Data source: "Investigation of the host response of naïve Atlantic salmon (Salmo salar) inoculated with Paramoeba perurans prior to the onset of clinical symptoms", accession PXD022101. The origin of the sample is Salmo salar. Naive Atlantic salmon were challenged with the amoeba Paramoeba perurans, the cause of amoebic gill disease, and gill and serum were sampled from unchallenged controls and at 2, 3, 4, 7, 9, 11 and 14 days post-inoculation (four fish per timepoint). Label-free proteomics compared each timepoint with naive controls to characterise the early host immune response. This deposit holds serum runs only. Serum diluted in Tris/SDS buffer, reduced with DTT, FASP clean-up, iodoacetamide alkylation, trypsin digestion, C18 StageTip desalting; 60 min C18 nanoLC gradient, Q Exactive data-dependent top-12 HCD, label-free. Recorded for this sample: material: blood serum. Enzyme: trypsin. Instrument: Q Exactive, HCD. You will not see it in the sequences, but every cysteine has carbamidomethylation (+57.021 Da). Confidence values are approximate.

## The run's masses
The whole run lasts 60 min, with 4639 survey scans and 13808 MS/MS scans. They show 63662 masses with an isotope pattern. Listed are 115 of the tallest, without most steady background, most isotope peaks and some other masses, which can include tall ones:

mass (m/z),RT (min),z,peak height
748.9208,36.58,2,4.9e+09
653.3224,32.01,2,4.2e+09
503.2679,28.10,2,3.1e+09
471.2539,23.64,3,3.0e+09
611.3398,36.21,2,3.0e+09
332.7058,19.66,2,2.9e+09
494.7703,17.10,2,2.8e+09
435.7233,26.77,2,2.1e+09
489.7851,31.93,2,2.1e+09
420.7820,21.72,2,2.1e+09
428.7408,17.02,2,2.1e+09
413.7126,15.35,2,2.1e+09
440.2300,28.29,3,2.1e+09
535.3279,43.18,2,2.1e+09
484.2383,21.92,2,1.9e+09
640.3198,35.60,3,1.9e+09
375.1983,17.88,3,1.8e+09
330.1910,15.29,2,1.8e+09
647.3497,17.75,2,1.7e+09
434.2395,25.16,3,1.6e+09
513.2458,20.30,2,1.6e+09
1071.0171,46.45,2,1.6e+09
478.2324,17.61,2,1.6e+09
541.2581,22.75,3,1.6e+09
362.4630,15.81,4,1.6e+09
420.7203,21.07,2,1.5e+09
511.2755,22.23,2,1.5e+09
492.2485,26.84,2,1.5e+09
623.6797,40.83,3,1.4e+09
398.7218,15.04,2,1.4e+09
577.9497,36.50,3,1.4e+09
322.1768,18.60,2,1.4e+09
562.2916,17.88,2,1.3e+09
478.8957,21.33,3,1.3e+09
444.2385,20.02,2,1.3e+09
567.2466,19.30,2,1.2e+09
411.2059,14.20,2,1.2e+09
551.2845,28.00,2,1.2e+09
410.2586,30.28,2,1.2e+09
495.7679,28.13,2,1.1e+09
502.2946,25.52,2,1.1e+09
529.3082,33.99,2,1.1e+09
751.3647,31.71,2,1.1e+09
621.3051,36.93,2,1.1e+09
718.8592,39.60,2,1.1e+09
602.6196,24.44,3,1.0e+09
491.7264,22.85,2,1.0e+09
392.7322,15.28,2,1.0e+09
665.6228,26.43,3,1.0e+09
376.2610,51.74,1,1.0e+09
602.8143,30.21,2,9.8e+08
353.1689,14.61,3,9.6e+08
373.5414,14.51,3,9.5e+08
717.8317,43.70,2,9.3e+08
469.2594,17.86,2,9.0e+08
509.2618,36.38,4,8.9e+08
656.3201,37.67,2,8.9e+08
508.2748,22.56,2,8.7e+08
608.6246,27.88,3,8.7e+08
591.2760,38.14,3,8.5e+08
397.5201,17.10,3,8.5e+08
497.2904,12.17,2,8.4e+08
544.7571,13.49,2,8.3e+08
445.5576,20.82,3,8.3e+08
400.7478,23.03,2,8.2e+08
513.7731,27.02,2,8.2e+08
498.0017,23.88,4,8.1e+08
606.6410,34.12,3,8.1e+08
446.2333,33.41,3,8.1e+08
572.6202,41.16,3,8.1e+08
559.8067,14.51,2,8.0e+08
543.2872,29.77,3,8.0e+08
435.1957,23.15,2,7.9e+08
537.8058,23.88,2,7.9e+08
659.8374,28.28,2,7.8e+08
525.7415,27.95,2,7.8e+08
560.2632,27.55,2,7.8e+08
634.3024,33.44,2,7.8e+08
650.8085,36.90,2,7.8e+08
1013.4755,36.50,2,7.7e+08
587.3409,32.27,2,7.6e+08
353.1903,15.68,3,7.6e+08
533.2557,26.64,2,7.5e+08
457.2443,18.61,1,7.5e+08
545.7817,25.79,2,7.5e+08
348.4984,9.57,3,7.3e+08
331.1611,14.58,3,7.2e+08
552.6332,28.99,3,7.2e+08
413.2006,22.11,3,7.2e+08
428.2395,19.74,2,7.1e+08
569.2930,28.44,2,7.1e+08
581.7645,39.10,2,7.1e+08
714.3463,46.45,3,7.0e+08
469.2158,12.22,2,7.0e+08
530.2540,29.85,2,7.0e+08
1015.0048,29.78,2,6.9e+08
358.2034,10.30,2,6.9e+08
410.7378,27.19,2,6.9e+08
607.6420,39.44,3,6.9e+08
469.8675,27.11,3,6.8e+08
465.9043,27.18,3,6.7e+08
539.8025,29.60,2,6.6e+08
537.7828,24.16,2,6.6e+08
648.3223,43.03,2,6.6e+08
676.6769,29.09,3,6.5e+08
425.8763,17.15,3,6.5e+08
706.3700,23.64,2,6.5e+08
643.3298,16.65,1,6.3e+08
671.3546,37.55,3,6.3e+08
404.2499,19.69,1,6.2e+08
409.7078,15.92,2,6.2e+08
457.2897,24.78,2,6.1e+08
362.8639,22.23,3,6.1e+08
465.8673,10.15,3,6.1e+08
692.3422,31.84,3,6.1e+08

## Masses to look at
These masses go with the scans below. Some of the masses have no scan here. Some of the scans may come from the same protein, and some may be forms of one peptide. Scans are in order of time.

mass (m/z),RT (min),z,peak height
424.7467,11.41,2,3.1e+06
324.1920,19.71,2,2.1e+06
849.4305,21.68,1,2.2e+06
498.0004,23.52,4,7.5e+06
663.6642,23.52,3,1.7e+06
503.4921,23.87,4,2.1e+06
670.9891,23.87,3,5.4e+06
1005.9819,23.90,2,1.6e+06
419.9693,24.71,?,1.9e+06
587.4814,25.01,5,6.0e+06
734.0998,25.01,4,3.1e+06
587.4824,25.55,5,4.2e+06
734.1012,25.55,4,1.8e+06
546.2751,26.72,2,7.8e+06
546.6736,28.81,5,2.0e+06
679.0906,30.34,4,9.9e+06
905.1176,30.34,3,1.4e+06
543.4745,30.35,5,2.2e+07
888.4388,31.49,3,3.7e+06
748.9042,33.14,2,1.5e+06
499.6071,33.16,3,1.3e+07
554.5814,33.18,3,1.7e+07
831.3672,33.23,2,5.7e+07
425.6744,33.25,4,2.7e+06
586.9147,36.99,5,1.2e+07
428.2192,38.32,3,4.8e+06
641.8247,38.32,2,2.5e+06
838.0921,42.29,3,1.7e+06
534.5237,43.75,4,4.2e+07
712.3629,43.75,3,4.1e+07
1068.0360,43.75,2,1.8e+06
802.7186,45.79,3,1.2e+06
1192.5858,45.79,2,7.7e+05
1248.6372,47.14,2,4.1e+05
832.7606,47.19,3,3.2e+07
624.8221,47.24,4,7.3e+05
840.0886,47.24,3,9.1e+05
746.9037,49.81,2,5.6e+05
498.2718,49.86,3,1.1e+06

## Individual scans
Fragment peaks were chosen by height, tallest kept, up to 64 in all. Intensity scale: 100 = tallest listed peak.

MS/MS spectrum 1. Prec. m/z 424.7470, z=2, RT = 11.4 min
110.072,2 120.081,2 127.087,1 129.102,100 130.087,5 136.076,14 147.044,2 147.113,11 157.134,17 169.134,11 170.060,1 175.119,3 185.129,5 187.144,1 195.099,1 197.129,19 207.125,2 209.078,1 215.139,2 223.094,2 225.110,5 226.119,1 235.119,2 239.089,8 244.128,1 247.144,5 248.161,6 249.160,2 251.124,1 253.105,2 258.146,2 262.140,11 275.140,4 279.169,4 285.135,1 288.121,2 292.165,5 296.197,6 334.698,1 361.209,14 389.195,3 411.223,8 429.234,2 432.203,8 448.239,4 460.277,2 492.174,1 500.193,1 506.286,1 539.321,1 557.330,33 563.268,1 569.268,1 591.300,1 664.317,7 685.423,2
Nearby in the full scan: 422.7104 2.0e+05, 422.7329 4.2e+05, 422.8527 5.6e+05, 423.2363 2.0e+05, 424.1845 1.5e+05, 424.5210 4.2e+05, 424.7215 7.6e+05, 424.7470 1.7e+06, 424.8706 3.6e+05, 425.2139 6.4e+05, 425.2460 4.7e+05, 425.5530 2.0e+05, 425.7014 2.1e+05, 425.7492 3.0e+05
Candidate peptides:
1. YKPVVDK	99%
Fragment annotation: 147.113 y(1) +K, 262.140 y(2) +D, 361.209 y(3) +V, 460.277 y(4) +V, 557.330 y(5) +P, 279.169 y(5)++, 685.423 y(6) +K, 292.165 b(2) +YK, 129.102 y(1)-H2O, 130.087 y(1)-NH3, 244.128 y(2)-H2O, 539.321 y(5)-H2O, 275.140 b(2)-NH3, 296.197 int(PVV), 411.223 int(PVVD), 136.076 Y immonium

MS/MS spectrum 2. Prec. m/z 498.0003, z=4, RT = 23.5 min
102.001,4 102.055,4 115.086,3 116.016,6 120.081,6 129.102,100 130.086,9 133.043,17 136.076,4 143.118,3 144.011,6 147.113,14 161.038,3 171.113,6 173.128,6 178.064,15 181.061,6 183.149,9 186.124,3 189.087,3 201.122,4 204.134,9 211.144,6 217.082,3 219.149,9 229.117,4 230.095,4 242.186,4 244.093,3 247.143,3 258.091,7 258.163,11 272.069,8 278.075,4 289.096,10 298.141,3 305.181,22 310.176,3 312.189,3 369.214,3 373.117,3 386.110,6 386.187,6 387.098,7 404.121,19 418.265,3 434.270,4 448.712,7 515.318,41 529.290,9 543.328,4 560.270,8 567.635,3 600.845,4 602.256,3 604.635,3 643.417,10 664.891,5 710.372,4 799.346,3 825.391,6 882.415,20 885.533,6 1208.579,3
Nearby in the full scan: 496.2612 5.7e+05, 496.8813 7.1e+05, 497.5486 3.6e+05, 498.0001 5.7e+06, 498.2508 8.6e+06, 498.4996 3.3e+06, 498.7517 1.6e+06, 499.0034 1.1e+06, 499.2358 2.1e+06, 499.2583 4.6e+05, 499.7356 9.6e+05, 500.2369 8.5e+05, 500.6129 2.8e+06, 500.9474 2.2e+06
Candidate peptides:
1. CQDPCKDTVEIKPITGK	99%
Fragment annotation: 147.113 y(1) +K, 204.134 y(2) +G, 305.181 y(3) +T, 418.265 y(4) +I, 515.318 y(5) +P, 258.163 y(5)++, 643.417 y(6) +K, 885.533 y(8) +EI, 543.328 y(10)++ +TV, 600.845 y(11)++ +D, 664.891 y(12)++ +K, 529.290 y(14)+++ +PC, 567.635 y(15)+++ +D, 289.096 b(2) +CQ, 404.121 b(3) +D, 129.102 y(1)-H2O, 130.086 y(1)-NH3, 186.124 y(2)-H2O, 201.122 y(4)-NH3++, 434.270 y(8)-H2O++, 272.069 b(2)-NH3, 386.110 b(3)-H2O, 387.098 b(3)-NH3, 133.043 a(1), 183.149 int(PI-CO), 189.087 int(DT-CO), 211.144 int(PI), 217.082 int(DT), 229.117 int(VE), 230.095 int(PC-CO), 242.186 int(IK), 244.093 int(QD), 258.091 int(PC), 312.189 int(PIT), 369.214 int(PITG), 373.117 int(DPC), 386.187 int(PCK), 602.256 int(PCKDT), 102.055 E immonium

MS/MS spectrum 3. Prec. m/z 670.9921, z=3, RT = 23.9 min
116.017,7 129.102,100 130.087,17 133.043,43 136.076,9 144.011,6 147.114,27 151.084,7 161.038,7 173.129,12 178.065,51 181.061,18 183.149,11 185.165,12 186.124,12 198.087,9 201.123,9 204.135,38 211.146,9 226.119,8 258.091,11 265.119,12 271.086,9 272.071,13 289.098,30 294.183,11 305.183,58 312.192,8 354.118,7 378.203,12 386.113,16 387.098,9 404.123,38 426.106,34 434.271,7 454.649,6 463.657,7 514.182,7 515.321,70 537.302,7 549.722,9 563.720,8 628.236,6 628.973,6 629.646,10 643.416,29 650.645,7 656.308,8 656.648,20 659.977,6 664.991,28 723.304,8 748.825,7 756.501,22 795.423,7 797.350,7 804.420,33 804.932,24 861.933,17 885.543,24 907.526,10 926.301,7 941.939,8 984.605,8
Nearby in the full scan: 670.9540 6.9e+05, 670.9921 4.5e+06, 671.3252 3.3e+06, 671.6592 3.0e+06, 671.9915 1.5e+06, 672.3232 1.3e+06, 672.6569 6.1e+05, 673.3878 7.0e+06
Against scan 2, the neutral mass is about 21.98 Da heavier. Recurring here: scan 2's b(2), b(3), y(1), y(2), y(3), y(5), y(6) and y(8).
Candidate peptides:
1. CQDPCKDTVEIKPITGK + a sodium ion in place of a proton (+21.982 Da) (site open)	90%
Fragment annotation: 147.114 y(1) +K, 204.135 y(2) +G, 305.183 y(3) +T, 515.321 y(5) +PI, 643.416 y(6) +K, 756.501 y(7) +I, 885.543 y(8) +E, 984.605 y(9) +V, 804.420 y(14)++, 861.933 y(15)++ +D, 289.098 b(2) +CQ, 404.123 b(3) +D, 926.301 b(7), 463.657 b(7)++, 514.182 b(8)++ +T, 563.720 b(9)++ +V, 628.236 b(10)++ +E, 748.825 b(12)++ +IK, 797.350 b(13)++ +P, 129.102 y(1)-H2O, 130.087 y(1)-NH3, 186.124 y(2)-H2O, 201.123 y(4)-NH3++, 434.271 y(8)-H2O++, 795.423 y(14)-H2O++, 271.086 b(2)-H2O, 272.071 b(2)-NH3, 386.113 b(3)-H2O, 387.098 b(3)-NH3, 454.649 b(7)-H2O++, 133.043 a(1), 664.991 precursor-H2O+++, 183.149 int(PI-CO), 211.146 int(PI), 258.091 int(PC), 294.183 int(PIT-H2O), 312.192 int(PIT)

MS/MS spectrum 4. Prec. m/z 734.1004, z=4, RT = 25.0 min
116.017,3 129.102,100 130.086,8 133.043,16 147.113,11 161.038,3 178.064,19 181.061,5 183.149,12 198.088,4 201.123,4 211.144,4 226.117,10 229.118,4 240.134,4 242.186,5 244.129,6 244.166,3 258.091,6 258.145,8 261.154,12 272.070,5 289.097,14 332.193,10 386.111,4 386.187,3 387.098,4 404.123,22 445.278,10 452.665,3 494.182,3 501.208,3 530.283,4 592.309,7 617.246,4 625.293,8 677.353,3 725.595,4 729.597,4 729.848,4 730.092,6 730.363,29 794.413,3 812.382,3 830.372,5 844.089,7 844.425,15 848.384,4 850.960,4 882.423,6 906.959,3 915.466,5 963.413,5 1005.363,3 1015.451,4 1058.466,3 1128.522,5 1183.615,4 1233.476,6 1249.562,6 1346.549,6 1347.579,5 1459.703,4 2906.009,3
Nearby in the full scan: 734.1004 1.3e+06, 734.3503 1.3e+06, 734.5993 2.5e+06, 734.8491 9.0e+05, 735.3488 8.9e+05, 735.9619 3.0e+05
Against scan 2, this peptide measures about 944.40 Da heavier. Recurring here: scan 2's b(2), b(3) and y(1). Shifted by that mass, divided by the ion's charge: that scan's y(3) to 1249.562 (y(11) here), y(5) to 1459.703 (y(13) here), y(5)++ to 730.363 (y(13)++ here), y(14)+++ to 844.089 (y(22)+++ here), y(15)+++ to 882.423 (y(23)+++ here).
Candidate peptides:
1. CQDPCKDTVEIKPITGKDCQDIANK	99%
Fragment annotation: 147.113 y(1) +K, 261.154 y(2) +N, 332.193 y(3) +A, 445.278 y(4) +I, 848.384 y(7) +CQD, 963.413 y(8) +D, 1249.562 y(11) +TGK, 625.293 y(11)++, 1459.703 y(13) +PI, 730.363 y(13)++, 794.413 y(14)++ +K, 850.960 y(15)++ +I, 915.466 y(16)++ +E, 677.353 y(18)+++ +TV, 844.089 y(22)+++, 882.423 y(23)+++ +D, 289.097 b(2) +CQ, 404.123 b(3) +D, 452.665 b(7)++, 1005.363 b(8) +T, 1233.476 b(10) +VE, 617.246 b(10)++, 1346.549 b(11) +I, 830.372 b(21)+++, 129.102 y(1)-H2O, 130.086 y(1)-NH3, 244.129 y(2)-NH3, 906.959 y(16)-NH3++, 272.070 b(2)-NH3, 386.111 b(3)-H2O, 387.098 b(3)-NH3, 494.182 b(8)-H2O++, 133.043 a(1), 729.597 precursor-H2O++++, 729.848 precursor-NH3++++, 183.149 int(PI-CO), 201.123 int(TV), 211.144 int(PI), 229.118 int(VE), 242.186 int(IK), 258.091 int(PC), 501.208 int(DPCK), 844.425 y(22)+++ iso1

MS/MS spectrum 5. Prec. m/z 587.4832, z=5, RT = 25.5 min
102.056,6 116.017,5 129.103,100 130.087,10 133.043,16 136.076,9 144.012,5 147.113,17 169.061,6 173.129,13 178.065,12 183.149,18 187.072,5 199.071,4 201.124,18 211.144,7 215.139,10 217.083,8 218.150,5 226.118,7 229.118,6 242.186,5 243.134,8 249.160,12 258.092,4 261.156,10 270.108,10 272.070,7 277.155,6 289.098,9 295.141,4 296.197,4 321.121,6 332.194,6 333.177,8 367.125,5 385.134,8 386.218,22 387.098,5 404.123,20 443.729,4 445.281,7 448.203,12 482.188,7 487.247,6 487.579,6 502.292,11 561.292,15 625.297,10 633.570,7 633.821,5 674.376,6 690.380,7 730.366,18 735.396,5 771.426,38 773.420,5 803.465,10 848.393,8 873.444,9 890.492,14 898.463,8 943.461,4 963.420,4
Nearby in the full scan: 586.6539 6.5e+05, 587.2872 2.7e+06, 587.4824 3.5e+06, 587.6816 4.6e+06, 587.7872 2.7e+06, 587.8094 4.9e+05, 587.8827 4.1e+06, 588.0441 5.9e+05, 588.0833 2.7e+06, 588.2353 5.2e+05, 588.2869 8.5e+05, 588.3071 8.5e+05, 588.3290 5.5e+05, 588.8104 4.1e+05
The same neutral mass as scan 4, at another charge. Shared peaks include that scan's y(1), y(2), y(3), y(4), y(7), y(8), y(11)++ and y(13)++.
Candidate peptides:
1. CQDPCKDTVEIKPITGKDCQDIANK	90%
Fragment annotation: 147.113 y(1) +K, 261.156 y(2) +N, 332.194 y(3) +A, 445.281 y(4) +I, 848.393 y(7) +CQD, 963.420 y(8) +D, 625.297 y(11)++ +TGK, 730.366 y(13)++ +PI, 487.247 y(13)+++, 289.098 b(2) +CQ, 404.123 b(3) +D, 129.103 y(1)-H2O, 130.087 y(1)-NH3, 272.070 b(2)-NH3, 387.098 b(3)-NH3, 133.043 a(1), 102.056 E immonium, 487.579 y(13)+++ iso1

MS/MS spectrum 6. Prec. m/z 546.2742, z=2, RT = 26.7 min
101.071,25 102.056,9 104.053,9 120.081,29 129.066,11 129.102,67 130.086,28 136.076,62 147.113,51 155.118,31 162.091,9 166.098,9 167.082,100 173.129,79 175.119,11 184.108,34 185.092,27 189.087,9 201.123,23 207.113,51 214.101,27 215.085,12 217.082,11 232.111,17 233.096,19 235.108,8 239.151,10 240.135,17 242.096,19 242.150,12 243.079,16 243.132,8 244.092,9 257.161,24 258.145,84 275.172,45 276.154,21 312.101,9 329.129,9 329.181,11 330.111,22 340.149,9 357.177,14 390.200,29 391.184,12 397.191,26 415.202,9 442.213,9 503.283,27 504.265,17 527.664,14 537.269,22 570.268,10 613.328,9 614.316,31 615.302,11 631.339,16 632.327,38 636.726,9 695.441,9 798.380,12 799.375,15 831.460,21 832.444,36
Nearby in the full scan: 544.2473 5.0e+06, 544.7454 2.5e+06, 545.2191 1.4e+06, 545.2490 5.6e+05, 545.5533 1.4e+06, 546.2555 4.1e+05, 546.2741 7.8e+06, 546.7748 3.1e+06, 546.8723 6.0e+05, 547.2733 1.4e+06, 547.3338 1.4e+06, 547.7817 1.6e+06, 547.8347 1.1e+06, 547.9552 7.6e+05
Candidate peptides:
1. QMSIQ(deam)LDQK	70%
2. QMSIQLDQ(deam)K	10%
3. QMSIQLDQK as its M+1 isotope	5%
Fragment annotation for the first candidate: 147.113 y(1) +K, 275.172 y(2) +Q, 390.200 y(3) +D, 503.283 y(4) +L, 632.327 y(5) +Q(deam), 832.444 y(7) +SI, 129.102 y(1)-H2O, 130.086 y(1)-NH3, 257.161 y(2)-H2O, 258.145 y(2)-NH3, 614.316 y(5)-H2O, 615.302 y(5)-NH3, 242.096 b(2)-H2O, 243.079 b(2)-NH3, 329.129 b(3)-H2O, 330.111 b(3)-NH3, 442.213 b(4)-H2O, 799.375 b(7)-H2O, 101.071 a(1), 232.111 a(2), 537.269 precursor-H2O++, 357.177 int(LDQ), 104.053 M immonium

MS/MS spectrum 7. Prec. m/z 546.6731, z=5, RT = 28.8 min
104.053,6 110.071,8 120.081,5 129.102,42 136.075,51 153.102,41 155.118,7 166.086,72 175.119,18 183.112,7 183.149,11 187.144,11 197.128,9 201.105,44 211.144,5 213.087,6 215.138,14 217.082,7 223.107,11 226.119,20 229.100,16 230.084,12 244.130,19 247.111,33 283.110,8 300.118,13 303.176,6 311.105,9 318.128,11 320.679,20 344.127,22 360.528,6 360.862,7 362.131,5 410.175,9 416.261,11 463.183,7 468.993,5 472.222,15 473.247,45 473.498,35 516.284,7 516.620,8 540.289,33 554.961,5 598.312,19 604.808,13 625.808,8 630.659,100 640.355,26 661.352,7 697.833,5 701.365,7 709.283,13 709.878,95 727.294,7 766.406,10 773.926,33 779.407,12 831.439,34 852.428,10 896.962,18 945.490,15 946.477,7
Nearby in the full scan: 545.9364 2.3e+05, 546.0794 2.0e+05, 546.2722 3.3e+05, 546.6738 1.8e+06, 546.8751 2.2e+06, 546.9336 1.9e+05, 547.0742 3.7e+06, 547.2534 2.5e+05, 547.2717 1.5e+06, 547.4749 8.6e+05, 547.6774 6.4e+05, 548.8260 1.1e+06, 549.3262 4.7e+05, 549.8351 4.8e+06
Candidate peptides:
1. VM(ox)YSETIPMDKPIEARPDSHIQR	99%
Fragment annotation: 175.119 y(1) +R, 303.176 y(2) +Q, 416.261 y(3) +I, 640.355 y(5) +SH, 320.679 y(5)++, 852.428 y(7) +PD, 540.289 y(9)++ +AR, 360.528 y(9)+++, 604.808 y(10)++ +E, 661.352 y(11)++ +I, 709.878 y(12)++ +P, 773.926 y(13)++ +K, 516.284 y(13)+++, 831.439 y(14)++ +D, 896.962 y(15)++ +M, 598.312 y(15)+++, 945.490 y(16)++ +P, 630.659 y(16)+++, 247.111 b(2) +VM(ox), 410.175 b(3) +Y, 727.294 b(6) +SET, 701.365 y(12)-NH3++, 183.112 b(2)-CH4SO, 229.100 b(2)-H2O, 709.283 b(6)-H2O, 183.149 int(IP-CO), 187.144 int(TI-CO), 197.128 int(TI-H2O), 211.144 int(IP), 213.087 int(PD), 215.138 int(TI), 217.082 int(SE), 244.130 int(DK), 283.110 int(M(ox)Y-CO), 300.118 int(PDS), 311.105 int(M(ox)Y), 318.128 int(SET), 344.127 int(PMD), 472.222 int(PMDK), 104.053 M immonium, 110.071 H immonium, 136.075 Y immonium, 360.862 y(9)+++ iso1, 516.620 y(13)+++ iso1

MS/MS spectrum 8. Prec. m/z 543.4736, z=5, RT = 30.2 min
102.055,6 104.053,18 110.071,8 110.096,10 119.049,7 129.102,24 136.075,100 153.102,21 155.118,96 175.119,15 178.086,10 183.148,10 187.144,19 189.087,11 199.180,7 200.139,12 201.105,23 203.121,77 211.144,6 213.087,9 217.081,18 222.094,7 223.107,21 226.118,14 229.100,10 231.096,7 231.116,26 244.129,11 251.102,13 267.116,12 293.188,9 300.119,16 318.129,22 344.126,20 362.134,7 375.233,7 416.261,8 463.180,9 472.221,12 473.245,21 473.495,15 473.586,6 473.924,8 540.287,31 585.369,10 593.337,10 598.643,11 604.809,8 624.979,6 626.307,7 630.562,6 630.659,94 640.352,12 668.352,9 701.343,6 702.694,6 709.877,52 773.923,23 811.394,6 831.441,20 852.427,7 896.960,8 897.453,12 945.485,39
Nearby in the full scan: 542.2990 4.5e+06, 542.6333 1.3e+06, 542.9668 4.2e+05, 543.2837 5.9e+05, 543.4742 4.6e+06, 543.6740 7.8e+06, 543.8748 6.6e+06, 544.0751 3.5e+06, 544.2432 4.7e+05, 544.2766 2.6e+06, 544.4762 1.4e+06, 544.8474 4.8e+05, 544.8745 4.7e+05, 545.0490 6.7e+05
Against scan 7, this peptide measures about 16.00 Da lighter. The peaks in common include scan 7's y(9)++, y(10)++, y(12)++, y(13)++, y(14)++, y(15)++, y(16)++ and y(16)+++. Shifted by that mass: that scan's b(2) to 231.116.
Candidate peptides:
1. VMYSETIPMDKPIEARPDSHIQR	99%
Fragment annotation: 175.119 y(1) +R, 416.261 y(3) +IQ, 640.352 y(5) +SH, 852.427 y(7) +PD, 540.287 y(9)++ +AR, 604.809 y(10)++ +E, 709.877 y(12)++ +PI, 473.586 y(12)+++, 773.923 y(13)++ +K, 831.441 y(14)++ +D, 896.960 y(15)++ +M, 945.485 y(16)++ +P, 630.659 y(16)+++, 668.352 y(17)+++ +I, 231.116 b(2) +VM, 203.121 a(2), 183.148 int(IP-CO), 189.087 int(SE-CO), 201.105 int(PM-CO), 211.144 int(IP), 213.087 int(PD), 217.081 int(SE), 223.107 int(YS-CO), 229.100 int(PM), 231.096 int(ET), 244.129 int(DK), 251.102 int(YS), 300.119 int(PDS), 318.129 int(SET), 344.126 int(PMD), 472.221 int(PMDK), 102.055 E immonium, 104.053 M immonium, 110.071 H immonium, 136.075 Y immonium, 473.924 y(12)+++ iso1

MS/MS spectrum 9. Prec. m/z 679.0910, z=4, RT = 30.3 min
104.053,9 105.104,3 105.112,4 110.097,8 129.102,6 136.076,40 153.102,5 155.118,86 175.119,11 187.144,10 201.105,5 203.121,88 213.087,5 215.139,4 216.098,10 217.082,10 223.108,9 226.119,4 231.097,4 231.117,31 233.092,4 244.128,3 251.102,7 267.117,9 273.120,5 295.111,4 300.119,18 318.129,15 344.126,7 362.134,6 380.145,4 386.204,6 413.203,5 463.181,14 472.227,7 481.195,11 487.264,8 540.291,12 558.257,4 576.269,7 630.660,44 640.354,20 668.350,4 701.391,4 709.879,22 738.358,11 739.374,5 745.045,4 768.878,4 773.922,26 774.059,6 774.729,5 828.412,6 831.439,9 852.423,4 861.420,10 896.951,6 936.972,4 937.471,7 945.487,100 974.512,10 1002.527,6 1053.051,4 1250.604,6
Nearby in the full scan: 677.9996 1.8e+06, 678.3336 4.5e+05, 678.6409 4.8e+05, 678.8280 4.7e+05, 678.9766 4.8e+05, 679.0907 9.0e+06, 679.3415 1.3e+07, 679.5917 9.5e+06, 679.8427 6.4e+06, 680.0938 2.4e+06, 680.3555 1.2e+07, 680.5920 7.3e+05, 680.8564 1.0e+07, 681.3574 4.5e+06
Same neutral mass as scan 8, at another charge and at about the same time. Recurring here: that scan's y(9)++, y(12)++, y(13)++, y(14)++, y(15)++, y(16)++, y(16)+++ and y(17)+++.
Candidate peptides:
1. VMYSETIPMDKPIEARPDSHIQR	99%
Fragment annotation: 175.119 y(1) +R, 640.354 y(5), 852.423 y(7) +PD, 540.291 y(9)++ +AR, 709.879 y(12)++ +PIE, 773.922 y(13)++ +K, 831.439 y(14)++ +D, 896.951 y(15)++ +M, 945.487 y(16)++ +P, 630.660 y(16)+++, 668.350 y(17)+++ +I, 745.045 y(19)+++ +ET, 774.059 y(20)+++ +S, 828.412 y(21)+++ +Y, 231.117 b(2) +VM, 738.358 y(6)-NH3, 936.972 y(16)-NH3++, 203.121 a(2), 187.144 int(TI-CO), 213.087 int(PD), 215.139 int(TI), 217.082 int(SE), 223.108 int(YS-CO), 231.097 int(ET), 233.092 int(YS-H2O), 244.128 int(DK), 251.102 int(YS), 267.117 int(MY-CO), 295.111 int(MY), 300.119 int(PDS), 318.129 int(SET), 344.126 int(PMD), 362.134 int(YSE-H2O), 380.145 int(YSE), 481.195 int(YSET), 104.053 M immonium, 136.076 Y immonium, 937.471 y(16)-NH3++ iso1

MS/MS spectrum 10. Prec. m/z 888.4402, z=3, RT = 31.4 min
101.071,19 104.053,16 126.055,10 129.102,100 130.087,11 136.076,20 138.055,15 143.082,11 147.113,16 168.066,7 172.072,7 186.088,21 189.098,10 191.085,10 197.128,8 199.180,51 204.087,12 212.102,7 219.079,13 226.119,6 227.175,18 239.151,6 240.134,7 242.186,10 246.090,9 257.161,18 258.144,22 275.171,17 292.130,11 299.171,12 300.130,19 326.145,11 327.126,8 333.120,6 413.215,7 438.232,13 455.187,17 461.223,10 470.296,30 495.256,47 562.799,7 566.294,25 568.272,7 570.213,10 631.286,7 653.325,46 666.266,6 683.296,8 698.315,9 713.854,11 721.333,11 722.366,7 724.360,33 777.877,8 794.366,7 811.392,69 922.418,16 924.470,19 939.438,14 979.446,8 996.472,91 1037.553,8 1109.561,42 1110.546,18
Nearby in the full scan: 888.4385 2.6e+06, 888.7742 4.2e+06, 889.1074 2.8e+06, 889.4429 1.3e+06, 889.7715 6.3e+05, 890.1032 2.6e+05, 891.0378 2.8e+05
Candidate peptides:
1. LLKDPNNELSMNGQLGQSASAGYQK	99%
Fragment annotation: 147.113 y(1) +K, 275.171 y(2) +Q, 438.232 y(3) +Y, 495.256 y(4) +G, 566.294 y(5) +A, 653.325 y(6) +S, 724.360 y(7) +A, 811.392 y(8) +S, 939.438 y(9) +Q, 996.472 y(10) +G, 1109.561 y(11) +L, 227.175 b(2) +LL, 470.296 b(4) +KD, 924.470 b(8), 1037.553 b(9) +L, 562.799 b(10)++ +S, 713.854 b(13)++ +MNG, 777.877 b(14)++ +Q, 129.102 y(1)-H2O, 130.087 y(1)-NH3, 257.161 y(2)-H2O, 258.144 y(2)-NH3, 794.366 y(8)-NH3, 922.418 y(9)-NH3, 461.223 y(9)-H2O++, 979.446 y(10)-NH3, 199.180 a(2), 172.072 int(NG), 186.088 int(GQ), 191.085 int(SM-CO), 212.102 int(PN), 219.079 int(SM), 242.186 int(LK), 246.090 int(MN), 292.130 int(YQ), 299.171 int(GQL), 300.130 int(NGQ), 326.145 int(PNN), 327.126 int(DPN), 333.120 int(SMN), 413.215 int(NGQL), 455.187 int(PNNE), 568.272 int(PNNEL), 101.071 Q immonium, 104.053 M immonium, 136.076 Y immonium

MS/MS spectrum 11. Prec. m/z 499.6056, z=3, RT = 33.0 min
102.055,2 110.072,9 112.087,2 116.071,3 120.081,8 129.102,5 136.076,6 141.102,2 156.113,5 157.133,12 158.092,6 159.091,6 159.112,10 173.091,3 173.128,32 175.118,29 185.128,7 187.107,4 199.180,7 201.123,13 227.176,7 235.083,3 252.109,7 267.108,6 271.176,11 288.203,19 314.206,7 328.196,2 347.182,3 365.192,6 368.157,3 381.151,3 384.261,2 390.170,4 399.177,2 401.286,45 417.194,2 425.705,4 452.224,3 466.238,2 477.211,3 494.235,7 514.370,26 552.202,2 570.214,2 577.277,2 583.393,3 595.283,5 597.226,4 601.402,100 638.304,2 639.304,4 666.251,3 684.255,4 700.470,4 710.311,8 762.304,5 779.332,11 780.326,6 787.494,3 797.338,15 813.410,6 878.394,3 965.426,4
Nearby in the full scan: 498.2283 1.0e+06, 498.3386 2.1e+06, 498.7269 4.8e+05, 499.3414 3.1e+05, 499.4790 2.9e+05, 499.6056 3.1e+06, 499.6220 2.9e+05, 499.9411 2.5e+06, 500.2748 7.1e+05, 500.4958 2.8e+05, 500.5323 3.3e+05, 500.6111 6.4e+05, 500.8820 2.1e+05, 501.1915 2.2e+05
Candidate peptides:
1. INHETDSVSLILR	99%
Fragment annotation: 175.118 y(1) +R, 288.203 y(2) +L, 401.286 y(3) +I, 514.370 y(4) +L, 601.402 y(5) +S, 700.470 y(6) +V, 787.494 y(7) +S, 365.192 b(3) +INH, 494.235 b(4) +E, 595.283 b(5) +T, 710.311 b(6) +D, 797.338 b(7) +S, 399.177 b(7)++, 158.092 y(1)-NH3, 271.176 y(2)-NH3, 384.261 y(3)-NH3, 583.393 y(5)-H2O, 347.182 b(3)-H2O, 477.211 b(4)-NH3, 577.277 b(5)-H2O, 779.332 b(7)-H2O, 390.170 b(7)-H2O++, 878.394 b(8)-H2O, 965.426 b(9)-H2O, 466.238 a(4), 159.112 int(SV-CO), 173.128 int(SL-CO), 187.107 int(SV), 199.180 int(LI-CO), 201.123 int(SL), 227.176 int(LI), 252.109 int(NH), 267.108 int(HE), 314.206 int(SLI), 368.157 int(HET), 381.151 int(NHE), 102.055 E immonium, 110.072 H immonium, 112.087 R-NH3 immonium

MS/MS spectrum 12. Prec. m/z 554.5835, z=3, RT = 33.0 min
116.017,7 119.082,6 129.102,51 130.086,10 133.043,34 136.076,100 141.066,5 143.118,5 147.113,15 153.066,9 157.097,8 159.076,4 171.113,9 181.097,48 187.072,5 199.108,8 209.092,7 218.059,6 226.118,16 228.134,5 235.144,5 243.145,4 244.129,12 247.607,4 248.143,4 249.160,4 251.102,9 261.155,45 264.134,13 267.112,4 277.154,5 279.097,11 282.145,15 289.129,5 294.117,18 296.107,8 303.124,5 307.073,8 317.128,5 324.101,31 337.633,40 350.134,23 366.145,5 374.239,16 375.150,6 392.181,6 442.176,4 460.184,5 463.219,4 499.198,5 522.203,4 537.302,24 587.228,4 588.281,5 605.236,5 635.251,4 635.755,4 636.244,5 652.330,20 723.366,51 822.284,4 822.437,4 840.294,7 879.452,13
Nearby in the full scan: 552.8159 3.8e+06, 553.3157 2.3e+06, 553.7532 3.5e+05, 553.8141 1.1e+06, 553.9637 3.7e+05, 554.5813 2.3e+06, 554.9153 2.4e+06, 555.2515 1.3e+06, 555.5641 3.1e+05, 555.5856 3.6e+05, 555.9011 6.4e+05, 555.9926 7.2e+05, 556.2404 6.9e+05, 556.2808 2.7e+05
Candidate peptides:
1. YCPTTCGVADYLNK	99%
Fragment annotation: 147.113 y(1) +K, 261.155 y(2) +N, 374.239 y(3) +L, 537.302 y(4) +Y, 652.330 y(5) +D, 723.366 y(6) +A, 822.437 y(7) +V, 879.452 y(8) +G, 324.101 b(2) +YC, 522.203 b(4) +PT, 840.294 b(7) +TCG, 129.102 y(1)-H2O, 130.086 y(1)-NH3, 243.145 y(2)-H2O, 244.129 y(2)-NH3, 605.236 b(5)-H2O, 822.284 b(7)-H2O, 296.107 a(2), 143.118 int(VA-CO), 157.097 int(GV), 159.076 int(AD-CO), 171.113 int(VA), 181.097 int(PT-H2O), 187.072 int(AD), 199.108 int(PT), 218.059 int(CG), 228.134 int(LN), 249.160 int(YL-CO), 251.102 int(DY-CO), 277.154 int(YL), 279.097 int(DY), 317.128 int(CGV), 350.134 int(ADY), 392.181 int(DYL), 460.184 int(CPTT), 463.219 int(ADYL), 133.043 C(cam) immonium, 136.076 Y immonium

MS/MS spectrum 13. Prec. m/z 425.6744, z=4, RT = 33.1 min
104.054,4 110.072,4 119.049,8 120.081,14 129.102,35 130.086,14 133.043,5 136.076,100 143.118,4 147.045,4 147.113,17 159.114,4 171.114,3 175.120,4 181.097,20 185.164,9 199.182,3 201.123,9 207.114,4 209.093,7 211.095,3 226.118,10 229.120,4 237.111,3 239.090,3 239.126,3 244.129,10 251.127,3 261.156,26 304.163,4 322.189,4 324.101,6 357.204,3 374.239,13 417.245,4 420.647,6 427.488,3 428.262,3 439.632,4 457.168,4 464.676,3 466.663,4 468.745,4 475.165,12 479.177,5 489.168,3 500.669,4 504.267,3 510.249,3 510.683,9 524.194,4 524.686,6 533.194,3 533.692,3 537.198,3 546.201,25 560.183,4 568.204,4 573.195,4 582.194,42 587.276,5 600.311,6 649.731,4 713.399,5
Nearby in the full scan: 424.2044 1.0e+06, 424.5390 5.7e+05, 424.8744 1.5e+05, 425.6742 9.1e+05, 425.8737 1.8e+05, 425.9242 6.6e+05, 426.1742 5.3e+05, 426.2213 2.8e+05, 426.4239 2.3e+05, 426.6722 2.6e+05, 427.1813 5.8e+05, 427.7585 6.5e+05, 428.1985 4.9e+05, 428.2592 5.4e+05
Candidate peptides:
1. YCPTTCGVADYLNK + a calcium ion in place of two protons (+37.947 Da) (site open)	40%
Fragment annotation: 147.113 y(1) +K, 261.156 y(2) +N, 374.239 y(3) +L, 324.101 b(2) +YC, 129.102 y(1)-H2O, 130.086 y(1)-NH3, 244.129 y(2)-NH3, 133.043 C(cam) immonium, 136.076 Y immonium

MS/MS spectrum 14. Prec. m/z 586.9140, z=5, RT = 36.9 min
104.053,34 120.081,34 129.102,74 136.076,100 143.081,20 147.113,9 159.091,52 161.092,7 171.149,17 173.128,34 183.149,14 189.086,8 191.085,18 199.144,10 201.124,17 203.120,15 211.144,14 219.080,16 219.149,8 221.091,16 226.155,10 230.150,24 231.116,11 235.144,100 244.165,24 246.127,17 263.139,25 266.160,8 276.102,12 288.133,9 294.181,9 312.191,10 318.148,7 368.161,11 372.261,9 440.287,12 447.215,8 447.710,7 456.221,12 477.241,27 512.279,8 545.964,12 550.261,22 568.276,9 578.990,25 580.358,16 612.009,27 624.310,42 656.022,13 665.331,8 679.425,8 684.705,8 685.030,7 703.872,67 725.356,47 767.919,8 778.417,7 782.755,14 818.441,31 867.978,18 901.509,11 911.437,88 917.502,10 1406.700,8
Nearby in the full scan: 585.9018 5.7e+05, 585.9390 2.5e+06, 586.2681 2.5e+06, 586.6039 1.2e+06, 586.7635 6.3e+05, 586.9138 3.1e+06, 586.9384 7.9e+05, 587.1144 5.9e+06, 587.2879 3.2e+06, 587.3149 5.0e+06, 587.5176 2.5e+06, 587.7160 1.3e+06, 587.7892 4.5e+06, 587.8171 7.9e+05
Candidate peptides:
1. YGFVTPLTSMVVTKPQGETSQVAHKPK	99%
Fragment annotation: 147.113 y(1) +K, 244.165 y(2) +P, 372.261 y(3) +K, 580.358 y(5) +AH, 679.425 y(6) +V, 703.872 y(13)++, 767.919 y(14)++ +K, 512.279 y(14)+++, 818.441 y(15)++ +T, 545.964 y(15)+++, 867.978 y(16)++ +V, 578.990 y(16)+++, 917.502 y(17)++ +V, 612.009 y(17)+++, 684.705 y(19)+++ +SM, 221.091 b(2) +YG, 368.161 b(3) +F, 568.276 b(5) +VT, 665.331 b(6) +P, 778.417 b(7) +L, 129.102 y(1)-H2O, 226.155 y(2)-H2O, 550.261 b(5)-H2O, 294.181 int(TPL-H2O), 312.191 int(TPL), 318.148 int(SMV), 104.053 M immonium, 120.081 F immonium, 136.076 Y immonium

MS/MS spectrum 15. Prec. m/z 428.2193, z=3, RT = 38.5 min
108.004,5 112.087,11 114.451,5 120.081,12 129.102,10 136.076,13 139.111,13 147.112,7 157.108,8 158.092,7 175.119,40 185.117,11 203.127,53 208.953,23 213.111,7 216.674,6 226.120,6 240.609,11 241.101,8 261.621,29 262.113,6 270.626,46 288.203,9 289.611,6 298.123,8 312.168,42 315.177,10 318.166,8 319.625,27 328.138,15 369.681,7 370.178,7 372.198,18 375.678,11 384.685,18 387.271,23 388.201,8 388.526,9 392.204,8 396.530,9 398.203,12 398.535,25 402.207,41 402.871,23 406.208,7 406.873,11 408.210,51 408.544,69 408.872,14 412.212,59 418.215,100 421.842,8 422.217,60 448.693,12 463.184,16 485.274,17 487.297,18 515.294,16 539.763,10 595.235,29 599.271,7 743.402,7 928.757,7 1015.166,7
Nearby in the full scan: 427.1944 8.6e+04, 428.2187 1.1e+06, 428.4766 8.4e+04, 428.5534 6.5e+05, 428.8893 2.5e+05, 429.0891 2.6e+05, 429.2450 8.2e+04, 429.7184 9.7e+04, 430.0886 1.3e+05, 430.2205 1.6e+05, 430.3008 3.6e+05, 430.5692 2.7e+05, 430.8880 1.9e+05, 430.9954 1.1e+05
Candidate peptides:
1. RSASILDDVLR with a calcium ion in place of two protons (+37.947 Da); the site is not settled	90%
Fragment annotation: 175.119 y(1) +R, 288.203 y(2) +L, 387.271 y(3) +V, 270.626 y(4)++ +D(ca), 328.138 y(5)++ +D, 384.685 y(6)++ +L, 315.177 b(3) +RSA, 158.092 b(3)++, 402.207 b(4) +S, 515.294 b(5) +I, 743.402 b(7) +LD, 448.693 b(8)++ +D(ca), 157.108 y(1)-H2O, 261.621 y(4)-H2O++, 262.113 y(4)-NH3++, 319.625 y(5)-NH3++, 375.678 y(6)-H2O++, 487.297 a(5), 422.217 precursor-H2O+++, 112.087 R-NH3 immonium

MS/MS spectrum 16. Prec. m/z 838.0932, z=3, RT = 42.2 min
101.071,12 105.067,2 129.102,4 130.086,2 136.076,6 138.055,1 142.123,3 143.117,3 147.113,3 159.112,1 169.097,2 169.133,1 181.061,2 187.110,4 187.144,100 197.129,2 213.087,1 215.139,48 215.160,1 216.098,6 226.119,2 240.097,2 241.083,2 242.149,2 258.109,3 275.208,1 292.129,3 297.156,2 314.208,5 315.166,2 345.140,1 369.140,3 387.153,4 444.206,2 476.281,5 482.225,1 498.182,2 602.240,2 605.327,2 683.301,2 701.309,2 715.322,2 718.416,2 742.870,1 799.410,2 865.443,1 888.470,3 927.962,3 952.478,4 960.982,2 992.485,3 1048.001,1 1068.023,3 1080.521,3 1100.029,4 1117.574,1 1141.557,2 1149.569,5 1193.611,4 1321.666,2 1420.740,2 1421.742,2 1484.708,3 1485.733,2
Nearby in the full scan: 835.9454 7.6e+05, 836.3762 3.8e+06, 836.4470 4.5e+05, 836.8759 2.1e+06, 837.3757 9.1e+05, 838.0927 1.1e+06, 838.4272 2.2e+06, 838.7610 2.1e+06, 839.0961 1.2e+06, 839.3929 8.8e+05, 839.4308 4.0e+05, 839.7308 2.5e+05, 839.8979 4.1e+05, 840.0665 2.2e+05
Candidate peptides:
1. TIVSQEEQIYQLQSM(ox)LESNKK	99%
Fragment annotation: 147.113 y(1) +K, 275.208 y(2) +K, 476.281 y(4) +SN, 605.327 y(5) +E, 718.416 y(6) +L, 865.443 y(7) +M(ox), 952.478 y(8) +S, 1080.521 y(9) +Q, 1193.611 y(10) +L, 1321.666 y(11) +Q, 742.870 y(12)++ +Y, 799.410 y(13)++ +I, 927.962 y(15)++ +EQ, 992.485 y(16)++ +E, 1100.029 y(18)++ +SQ, 1149.569 y(19)++ +V, 215.139 b(2) +TI, 314.208 b(3) +V, 129.102 y(1)-H2O, 130.086 y(1)-NH3, 1420.740 y(12)-CH4SO, 1048.001 y(17)-NH3++, 197.129 b(2)-H2O, 187.144 a(2), 216.098 int(SQ), 240.097 int(QE-H2O), 242.149 int(QI), 258.109 int(QE), 292.129 int(YQ), 297.156 int(VSQ-H2O), 315.166 int(VSQ), 345.140 int(SQE), 369.140 int(QEE-H2O), 387.153 int(QEE), 444.206 int(VSQE), 101.071 Q immonium, 136.076 Y immonium, 1421.742 y(12)-CH4SO iso1

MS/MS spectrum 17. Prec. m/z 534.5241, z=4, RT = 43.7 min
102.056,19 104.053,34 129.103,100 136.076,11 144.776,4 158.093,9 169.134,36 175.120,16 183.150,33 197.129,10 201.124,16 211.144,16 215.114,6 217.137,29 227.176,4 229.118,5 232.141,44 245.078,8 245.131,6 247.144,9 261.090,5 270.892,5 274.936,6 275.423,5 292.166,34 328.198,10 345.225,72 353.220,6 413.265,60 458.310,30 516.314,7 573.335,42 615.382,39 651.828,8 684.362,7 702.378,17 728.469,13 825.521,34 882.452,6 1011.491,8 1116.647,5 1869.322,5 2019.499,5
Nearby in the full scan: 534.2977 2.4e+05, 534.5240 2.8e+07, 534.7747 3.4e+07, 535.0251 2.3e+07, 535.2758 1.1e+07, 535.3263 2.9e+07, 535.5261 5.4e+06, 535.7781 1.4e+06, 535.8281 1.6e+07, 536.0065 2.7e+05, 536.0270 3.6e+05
Candidate peptides:
1. YKPVVDKDLDEMEDILGR	90%
Fragment annotation: 175.120 y(1) +R, 232.141 y(2) +G, 345.225 y(3) +L, 458.310 y(4) +I, 573.335 y(5) +D, 292.166 b(2) +YK, 702.378 b(6), 651.828 b(11)++, 158.093 y(1)-NH3, 215.114 y(2)-NH3, 328.198 y(3)-NH3, 169.134 int(PV-CO), 197.129 int(PV), 201.124 int(DL-CO), 227.176 int(IL), 229.118 int(DL), 245.078 int(DE), 261.090 int(EM), 102.056 E immonium, 104.053 M immonium, 136.076 Y immonium
Likely co-fragmented peptide: LMPIVEIVR, 2+, precursor 535.33. Ions: 245.131 b(2), 516.314 y(4), 615.382 y(5), 728.469 y(6), 825.521 y(7)

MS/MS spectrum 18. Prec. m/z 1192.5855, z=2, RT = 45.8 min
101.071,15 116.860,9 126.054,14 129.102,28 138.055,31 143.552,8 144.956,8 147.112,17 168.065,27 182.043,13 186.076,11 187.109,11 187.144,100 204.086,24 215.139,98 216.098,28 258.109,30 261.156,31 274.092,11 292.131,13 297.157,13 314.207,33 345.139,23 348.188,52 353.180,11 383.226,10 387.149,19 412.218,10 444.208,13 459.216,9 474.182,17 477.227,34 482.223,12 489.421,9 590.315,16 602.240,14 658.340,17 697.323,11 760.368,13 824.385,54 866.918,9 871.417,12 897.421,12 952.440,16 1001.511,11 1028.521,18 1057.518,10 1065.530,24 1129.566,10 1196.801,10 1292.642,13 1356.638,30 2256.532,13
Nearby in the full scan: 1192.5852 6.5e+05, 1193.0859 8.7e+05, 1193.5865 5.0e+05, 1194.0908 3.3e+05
Against scan 16, this peptide measures about 128.10 Da lighter. The peaks in common include that scan's b(2), b(3) and y(1). Moved by the same mass: that scan's y(4) to 348.188 (y(3) here), y(5) to 477.227 (y(4) here), y(6) to 590.315 (y(5) here), y(8) to 824.385 (y(7) here), y(9) to 952.440 (y(8) here).
Candidate peptides:
1. TIVSQEEQIYQLQSM(ox)LESNK	99%
Fragment annotation: 147.112 y(1) +K, 261.156 y(2) +N, 348.188 y(3) +S, 477.227 y(4) +E, 590.315 y(5) +L, 824.385 y(7) +SM(ox), 952.440 y(8) +Q, 1065.530 y(9) +L, 1356.638 y(11) +YQ, 215.139 b(2) +TI, 314.207 b(3) +V, 658.340 b(6) +SQE, 1028.521 b(9) +EQI, 129.102 y(1)-H2O, 459.216 y(4)-H2O, 1292.642 y(11)-CH4SO, 383.226 b(4)-H2O, 897.421 b(8)-H2O, 187.144 a(2), 187.109 int(VS), 216.098 int(SQ), 258.109 int(QE), 292.131 int(YQ), 345.139 int(SQE), 387.149 int(QEE), 444.208 int(VSQE), 474.182 int(SQEE), 101.071 Q immonium

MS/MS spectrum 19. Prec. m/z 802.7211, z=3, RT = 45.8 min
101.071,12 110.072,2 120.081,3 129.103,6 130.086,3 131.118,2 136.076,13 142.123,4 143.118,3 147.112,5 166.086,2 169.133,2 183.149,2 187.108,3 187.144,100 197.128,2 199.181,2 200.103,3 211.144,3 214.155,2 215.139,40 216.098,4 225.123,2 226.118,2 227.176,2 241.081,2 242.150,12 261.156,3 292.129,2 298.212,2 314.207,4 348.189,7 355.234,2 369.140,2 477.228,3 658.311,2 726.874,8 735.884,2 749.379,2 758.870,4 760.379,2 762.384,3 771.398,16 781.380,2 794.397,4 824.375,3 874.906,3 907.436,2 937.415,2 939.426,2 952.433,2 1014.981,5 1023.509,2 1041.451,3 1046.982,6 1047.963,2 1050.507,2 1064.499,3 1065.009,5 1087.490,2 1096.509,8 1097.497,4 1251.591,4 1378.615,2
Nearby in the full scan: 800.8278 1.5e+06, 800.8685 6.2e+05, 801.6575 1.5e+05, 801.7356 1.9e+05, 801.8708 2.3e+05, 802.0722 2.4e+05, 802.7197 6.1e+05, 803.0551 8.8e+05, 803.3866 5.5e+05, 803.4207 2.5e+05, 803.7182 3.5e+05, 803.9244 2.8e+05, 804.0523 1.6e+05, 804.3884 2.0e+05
Relative to scan 18, the neutral mass is about 21.99 Da heavier. The peaks in common include scan 18's b(2), b(3), y(1), y(2), y(3), y(4), y(7) and y(8). Shifted by that mass: that scan's b(9) to 1050.507.
Candidate peptides:
1. TIVSQEEQIYQLQSM(ox)LESNK with a sodium ion in place of a proton (+21.982 Da) (unlocalised)	90%
Fragment annotation: 147.112 y(1) +K, 261.156 y(2) +N, 348.189 y(3) +S, 477.228 y(4) +E, 824.375 y(7) +SM(ox)L, 952.433 y(8) +Q, 874.906 y(14)++, 939.426 y(15)++ +E, 1046.982 y(17)++ +SQ, 1096.509 y(18)++ +V, 215.139 b(2) +TI, 314.207 b(3) +V, 937.415 b(8), 1050.507 b(9) +I, 129.103 y(1)-H2O, 130.086 y(1)-NH3, 166.086 y(3)-NH3++, 760.379 y(7)-CH4SO, 907.436 y(15)-CH4SO++, 1014.981 y(17)-CH4SO++, 1087.490 y(18)-H2O++, 197.128 b(2)-H2O, 187.144 a(2), 187.108 int(VS), 214.155 int(QI-CO), 216.098 int(SQ), 242.150 int(QI), 292.129 int(YQ), 101.071 Q immonium, 136.076 Y immonium

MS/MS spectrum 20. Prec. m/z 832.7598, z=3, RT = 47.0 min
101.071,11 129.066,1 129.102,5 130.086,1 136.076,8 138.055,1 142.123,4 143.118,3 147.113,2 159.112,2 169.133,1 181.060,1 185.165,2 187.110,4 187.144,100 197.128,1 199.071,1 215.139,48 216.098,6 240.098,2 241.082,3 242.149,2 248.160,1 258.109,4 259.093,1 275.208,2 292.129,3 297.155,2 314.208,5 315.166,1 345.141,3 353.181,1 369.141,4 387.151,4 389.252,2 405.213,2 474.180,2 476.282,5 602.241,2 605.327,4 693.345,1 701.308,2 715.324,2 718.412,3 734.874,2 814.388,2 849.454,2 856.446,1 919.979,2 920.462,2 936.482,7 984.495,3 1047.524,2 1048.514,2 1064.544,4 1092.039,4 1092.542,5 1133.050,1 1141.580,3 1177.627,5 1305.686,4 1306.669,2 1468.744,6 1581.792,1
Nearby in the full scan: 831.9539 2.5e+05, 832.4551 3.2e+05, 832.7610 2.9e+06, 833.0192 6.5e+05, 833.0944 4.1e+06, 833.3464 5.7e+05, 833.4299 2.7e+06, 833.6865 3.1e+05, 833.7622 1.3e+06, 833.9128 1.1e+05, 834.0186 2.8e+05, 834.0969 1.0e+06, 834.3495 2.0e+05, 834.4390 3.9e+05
Relative to scan 16, the neutral mass is about 16.00 Da lighter. Shared peaks include that scan's b(2), b(3), y(1), y(2), y(4), y(5) and y(6). Shifted by that mass: scan 16's y(7) to 849.454, y(8) to 936.482, y(9) to 1064.544, y(10) to 1177.627, y(11) to 1305.686.
Candidate peptides:
1. TIVSQEEQIYQLQSMLESNKK	99%
Fragment annotation: 147.113 y(1) +K, 275.208 y(2) +K, 389.252 y(3) +N, 476.282 y(4) +S, 605.327 y(5) +E, 718.412 y(6) +L, 849.454 y(7) +M, 936.482 y(8) +S, 1064.544 y(9) +Q, 1177.627 y(10) +L, 1305.686 y(11) +Q, 1468.744 y(12) +Y, 734.874 y(12)++, 919.979 y(15)++ +EQI, 984.495 y(16)++ +E, 1048.514 y(17)++ +Q, 1092.039 y(18)++ +S, 1141.580 y(19)++ +V, 215.139 b(2) +TI, 314.208 b(3) +V, 129.102 y(1)-H2O, 130.086 y(1)-NH3, 1047.524 y(9)-NH3, 1133.050 y(19)-NH3++, 197.128 b(2)-H2O, 187.144 a(2), 159.112 int(VS-CO), 187.110 int(VS), 216.098 int(SQ), 240.098 int(QE-H2O), 241.082 int(EE-H2O), 242.149 int(QI), 258.109 int(QE), 259.093 int(EE), 292.129 int(YQ), 297.155 int(VSQ-H2O), 315.166 int(VSQ), 345.141 int(SQE), 369.141 int(QEE-H2O), 387.151 int(QEE), 405.213 int(QIY), 474.180 int(SQEE), 101.071 Q immonium, 136.076 Y immonium, 1092.542 y(18)++ iso1

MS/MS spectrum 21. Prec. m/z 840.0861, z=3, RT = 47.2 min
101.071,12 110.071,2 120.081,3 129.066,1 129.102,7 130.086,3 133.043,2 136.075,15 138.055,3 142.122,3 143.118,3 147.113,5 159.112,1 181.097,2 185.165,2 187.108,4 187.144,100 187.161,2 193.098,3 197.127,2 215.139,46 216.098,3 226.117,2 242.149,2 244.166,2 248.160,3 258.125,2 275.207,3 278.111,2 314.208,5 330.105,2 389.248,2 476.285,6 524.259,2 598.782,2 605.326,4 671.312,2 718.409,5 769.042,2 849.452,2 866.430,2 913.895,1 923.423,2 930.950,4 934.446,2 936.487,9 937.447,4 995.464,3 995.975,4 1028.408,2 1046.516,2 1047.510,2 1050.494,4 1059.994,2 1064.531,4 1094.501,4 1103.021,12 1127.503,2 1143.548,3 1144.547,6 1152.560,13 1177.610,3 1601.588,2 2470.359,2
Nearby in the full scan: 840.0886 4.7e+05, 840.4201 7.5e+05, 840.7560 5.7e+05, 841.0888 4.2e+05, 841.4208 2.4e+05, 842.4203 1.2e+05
Against scan 20, the neutral mass is about 21.98 Da heavier. The peaks in common include scan 20's y(3), y(4), y(5), y(6), y(7), y(8), y(9) and y(10). Shifted by that mass, divided by the ion's charge: scan 20's y(15)++ to 930.950, y(16)++ to 995.464, y(18)++ to 1103.021, y(19)++ to 1152.560.
Candidate peptides:
1. TIVSQEEQIYQLQSMLESNKK and a sodium ion in place of a proton (+21.982 Da), position not fixed by the fragments	90%
Fragment annotation: 147.113 y(1) +K, 275.207 y(2) +K, 389.248 y(3) +N, 476.285 y(4) +S, 605.326 y(5) +E, 718.409 y(6) +L, 849.452 y(7) +M, 936.487 y(8) +S, 1064.531 y(9) +Q, 1177.610 y(10) +L, 930.950 y(15)++, 995.464 y(16)++ +E, 1103.021 y(18)++ +SQ, 1152.560 y(19)++ +V, 215.139 b(2) +TI, 314.208 b(3) +V, 1050.494 b(9), 129.102 y(1)-H2O, 130.086 y(1)-NH3, 1046.516 y(9)-H2O, 1047.510 y(9)-NH3, 524.259 y(9)-NH3++, 1094.501 y(18)-NH3++, 1143.548 y(19)-H2O++, 197.127 b(2)-H2O, 187.144 a(2), 159.112 int(VS-CO), 187.108 int(VS), 216.098 int(SQ), 242.149 int(QI), 101.071 Q immonium, 136.075 Y immonium

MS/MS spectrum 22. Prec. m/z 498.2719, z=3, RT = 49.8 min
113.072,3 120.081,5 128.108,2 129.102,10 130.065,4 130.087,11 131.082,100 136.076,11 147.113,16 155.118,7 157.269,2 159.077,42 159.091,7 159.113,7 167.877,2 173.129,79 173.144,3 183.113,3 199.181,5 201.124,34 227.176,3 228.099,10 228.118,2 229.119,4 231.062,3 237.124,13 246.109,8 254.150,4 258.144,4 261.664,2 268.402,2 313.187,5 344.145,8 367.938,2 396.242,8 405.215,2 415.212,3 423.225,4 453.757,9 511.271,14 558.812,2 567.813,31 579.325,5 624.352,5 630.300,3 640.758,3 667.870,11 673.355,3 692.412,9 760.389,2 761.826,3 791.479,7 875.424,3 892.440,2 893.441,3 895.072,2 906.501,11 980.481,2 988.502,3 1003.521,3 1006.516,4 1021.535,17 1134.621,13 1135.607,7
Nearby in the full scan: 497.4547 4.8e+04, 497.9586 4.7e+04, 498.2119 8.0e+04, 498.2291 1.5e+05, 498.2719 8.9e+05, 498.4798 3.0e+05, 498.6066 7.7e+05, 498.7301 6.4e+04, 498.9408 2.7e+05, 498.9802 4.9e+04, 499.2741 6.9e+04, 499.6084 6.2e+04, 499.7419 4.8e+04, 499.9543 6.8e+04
Candidate peptides:
1. SASILDDVLRFEK	99%
Fragment annotation: 147.113 y(1) +K, 423.225 y(3) +FE, 579.325 y(4) +R, 692.412 y(5) +L, 791.479 y(6) +V, 396.242 y(6)++, 906.501 y(7) +D, 453.757 y(7)++, 1021.535 y(8) +D, 511.271 y(8)++, 1134.621 y(9) +L, 567.813 y(9)++, 624.352 y(10)++ +I, 667.870 y(11)++ +S, 159.077 b(2) +SA, 246.109 b(3) +S, 129.102 y(1)-H2O, 130.087 y(1)-NH3, 258.144 y(2)-H2O, 405.215 y(3)-H2O, 1003.521 y(8)-H2O, 558.812 y(9)-H2O++, 228.099 b(3)-H2O, 131.082 a(2), 173.129 int(SI-CO), 183.113 int(SI-H2O), 199.181 int(IL-CO), 201.124 int(SI), 227.176 int(IL), 229.119 int(LD), 231.062 int(DD), 344.145 int(LDD), 120.081 F immonium

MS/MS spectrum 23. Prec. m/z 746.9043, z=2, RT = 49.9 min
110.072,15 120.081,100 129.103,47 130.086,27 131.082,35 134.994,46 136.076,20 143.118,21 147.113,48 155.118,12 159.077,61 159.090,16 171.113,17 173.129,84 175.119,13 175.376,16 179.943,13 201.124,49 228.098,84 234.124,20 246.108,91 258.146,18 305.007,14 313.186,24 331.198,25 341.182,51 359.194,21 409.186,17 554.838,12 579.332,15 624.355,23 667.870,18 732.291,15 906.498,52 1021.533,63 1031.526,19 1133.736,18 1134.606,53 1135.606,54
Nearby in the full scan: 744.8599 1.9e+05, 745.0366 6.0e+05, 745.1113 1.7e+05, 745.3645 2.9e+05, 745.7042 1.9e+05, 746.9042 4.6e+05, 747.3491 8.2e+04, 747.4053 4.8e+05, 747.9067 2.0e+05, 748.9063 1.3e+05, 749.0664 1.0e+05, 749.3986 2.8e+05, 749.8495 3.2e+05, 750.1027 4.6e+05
Same neutral mass as scan 22, at another charge and at about the same time. Recurring here: that scan's b(3), y(1), y(4), y(7), y(8), y(9), y(10)++ and y(11)++.
Candidate peptides:
1. SASILDDVLRFEK	99%
Fragment annotation: 147.113 y(1) +K, 579.332 y(4) +RFE, 906.498 y(7) +DVL, 1021.533 y(8) +D, 1134.606 y(9) +L, 624.355 y(10)++ +I, 667.870 y(11)++ +S, 159.077 b(2) +SA, 246.108 b(3) +S, 359.194 b(4) +I, 129.103 y(1)-H2O, 130.086 y(1)-NH3, 258.146 y(2)-H2O, 228.098 b(3)-H2O, 341.182 b(4)-H2O, 131.082 a(2), 331.198 a(4), 173.129 int(SI-CO), 201.124 int(SI), 120.081 F immonium, 1135.606 y(9) iso1

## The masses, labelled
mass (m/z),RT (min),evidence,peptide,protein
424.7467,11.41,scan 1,YKPVVDK,fgg
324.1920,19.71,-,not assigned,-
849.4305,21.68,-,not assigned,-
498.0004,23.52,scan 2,CQDPCKDTVEIKPITGK,fgg
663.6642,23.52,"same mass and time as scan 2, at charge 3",CQDPCKDTVEIKPITGK,fgg
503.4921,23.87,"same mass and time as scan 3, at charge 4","CQDPCKDTVEIKPITGK and a sodium ion in place of a proton (+21.982 Da), position not fixed by the fragments",fgg
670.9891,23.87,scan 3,CQDPCKDTVEIKPITGK with a sodium ion in place of a proton (+21.982 Da); the site is not settled,fgg
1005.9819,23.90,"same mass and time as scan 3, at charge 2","CQDPCKDTVEIKPITGK, carrying a sodium ion in place of a proton (+21.982 Da) at an undetermined site",fgg
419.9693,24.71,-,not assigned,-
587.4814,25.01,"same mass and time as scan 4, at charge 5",CQDPCKDTVEIKPITGKDCQDIANK,fgg
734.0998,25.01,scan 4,CQDPCKDTVEIKPITGKDCQDIANK,fgg
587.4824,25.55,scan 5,CQDPCKDTVEIKPITGKDCQDIANK,fgg
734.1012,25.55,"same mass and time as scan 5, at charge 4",CQDPCKDTVEIKPITGKDCQDIANK,fgg
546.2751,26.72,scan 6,QMSIQ(deam)LDQK (modification uncertain),fgg
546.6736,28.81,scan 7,VM(ox)YSETIPMDKPIEARPDSHIQR,Inter-alpha-trypsin inhibitor heavy chain H3 isoform X1 (A0A1S3P657)
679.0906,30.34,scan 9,VMYSETIPMDKPIEARPDSHIQR,Inter-alpha-trypsin inhibitor heavy chain H3 isoform X1 (A0A1S3P657)
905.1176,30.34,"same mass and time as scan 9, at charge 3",VMYSETIPMDKPIEARPDSHIQR,Inter-alpha-trypsin inhibitor heavy chain H3 isoform X1 (A0A1S3P657)
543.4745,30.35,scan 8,VMYSETIPMDKPIEARPDSHIQR,Inter-alpha-trypsin inhibitor heavy chain H3 isoform X1 (A0A1S3P657)
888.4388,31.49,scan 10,LLKDPNNELSMNGQLGQSASAGYQK,Inter-alpha-trypsin inhibitor heavy chain H3 isoform X1 (A0A1S3P657)
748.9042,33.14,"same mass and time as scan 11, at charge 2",INHETDSVSLILR,Inter-alpha-trypsin inhibitor heavy chain H3 isoform X1 (A0A1S3P657)
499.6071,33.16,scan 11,INHETDSVSLILR,Inter-alpha-trypsin inhibitor heavy chain H3 isoform X1 (A0A1S3P657)
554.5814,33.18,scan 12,YCPTTCGVADYLNK,fgg
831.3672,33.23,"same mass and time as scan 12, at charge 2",YCPTTCGVADYLNK,fgg
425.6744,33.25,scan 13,YCPTTCGVADYLNK with a calcium ion in place of two protons (+37.947 Da) (unlocalised) (only a guess),"fgg, if the peptide is right"
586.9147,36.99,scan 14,YGFVTPLTSMVVTKPQGETSQVAHKPK,Inter-alpha-trypsin inhibitor heavy chain H3 isoform X1 (A0A1S3P657)
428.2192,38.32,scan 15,"RSASILDDVLR plus a calcium ion in place of two protons (+37.947 Da), site not determined",fgg
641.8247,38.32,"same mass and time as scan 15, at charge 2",RSASILDDVLR with a calcium ion in place of two protons (+37.947 Da); the site is not settled,fgg
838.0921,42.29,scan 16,TIVSQEEQIYQLQSM(ox)LESNKK,fgg
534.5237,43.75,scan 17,YKPVVDKDLDEMEDILGR,fgg
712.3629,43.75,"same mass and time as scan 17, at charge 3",YKPVVDKDLDEMEDILGR,fgg
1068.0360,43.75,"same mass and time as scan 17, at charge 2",YKPVVDKDLDEMEDILGR,fgg
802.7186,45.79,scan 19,"TIVSQEEQIYQLQSM(ox)LESNK, carrying a sodium ion in place of a proton (+21.982 Da) at an undetermined site",fgg
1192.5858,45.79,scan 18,TIVSQEEQIYQLQSM(ox)LESNK,fgg
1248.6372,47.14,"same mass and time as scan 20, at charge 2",TIVSQEEQIYQLQSMLESNKK,fgg
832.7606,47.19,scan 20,TIVSQEEQIYQLQSMLESNKK,fgg
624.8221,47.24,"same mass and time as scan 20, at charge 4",TIVSQEEQIYQLQSMLESNKK,fgg
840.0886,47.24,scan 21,TIVSQEEQIYQLQSMLESNKK with a sodium ion in place of a proton (+21.982 Da); the site is not settled,fgg
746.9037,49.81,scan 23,SASILDDVLRFEK,fgg
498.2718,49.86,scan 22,SASILDDVLRFEK,fgg

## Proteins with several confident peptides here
- Scans 1, 2, 3, 4, 5, 6, 12, 15, 16, 17, 18, 19, 20, 21, 22 and 23: 10 peptides of Fibrinogen gamma chain (fgg, A0A1S3RF10). These scans cover residues 40-71, 104-138 and 145-178 of its 429 residues. Scan 13 may belong here too.
- Scans 7, 8, 9, 10, 11 and 14: 4 peptides of Inter-alpha-trypsin inhibitor heavy chain H3 isoform X1 (LOC106583443, A0A1S3P657). These scans cover residues 508-530, 566-592, 750-774 and 809-821 of its 929 residues.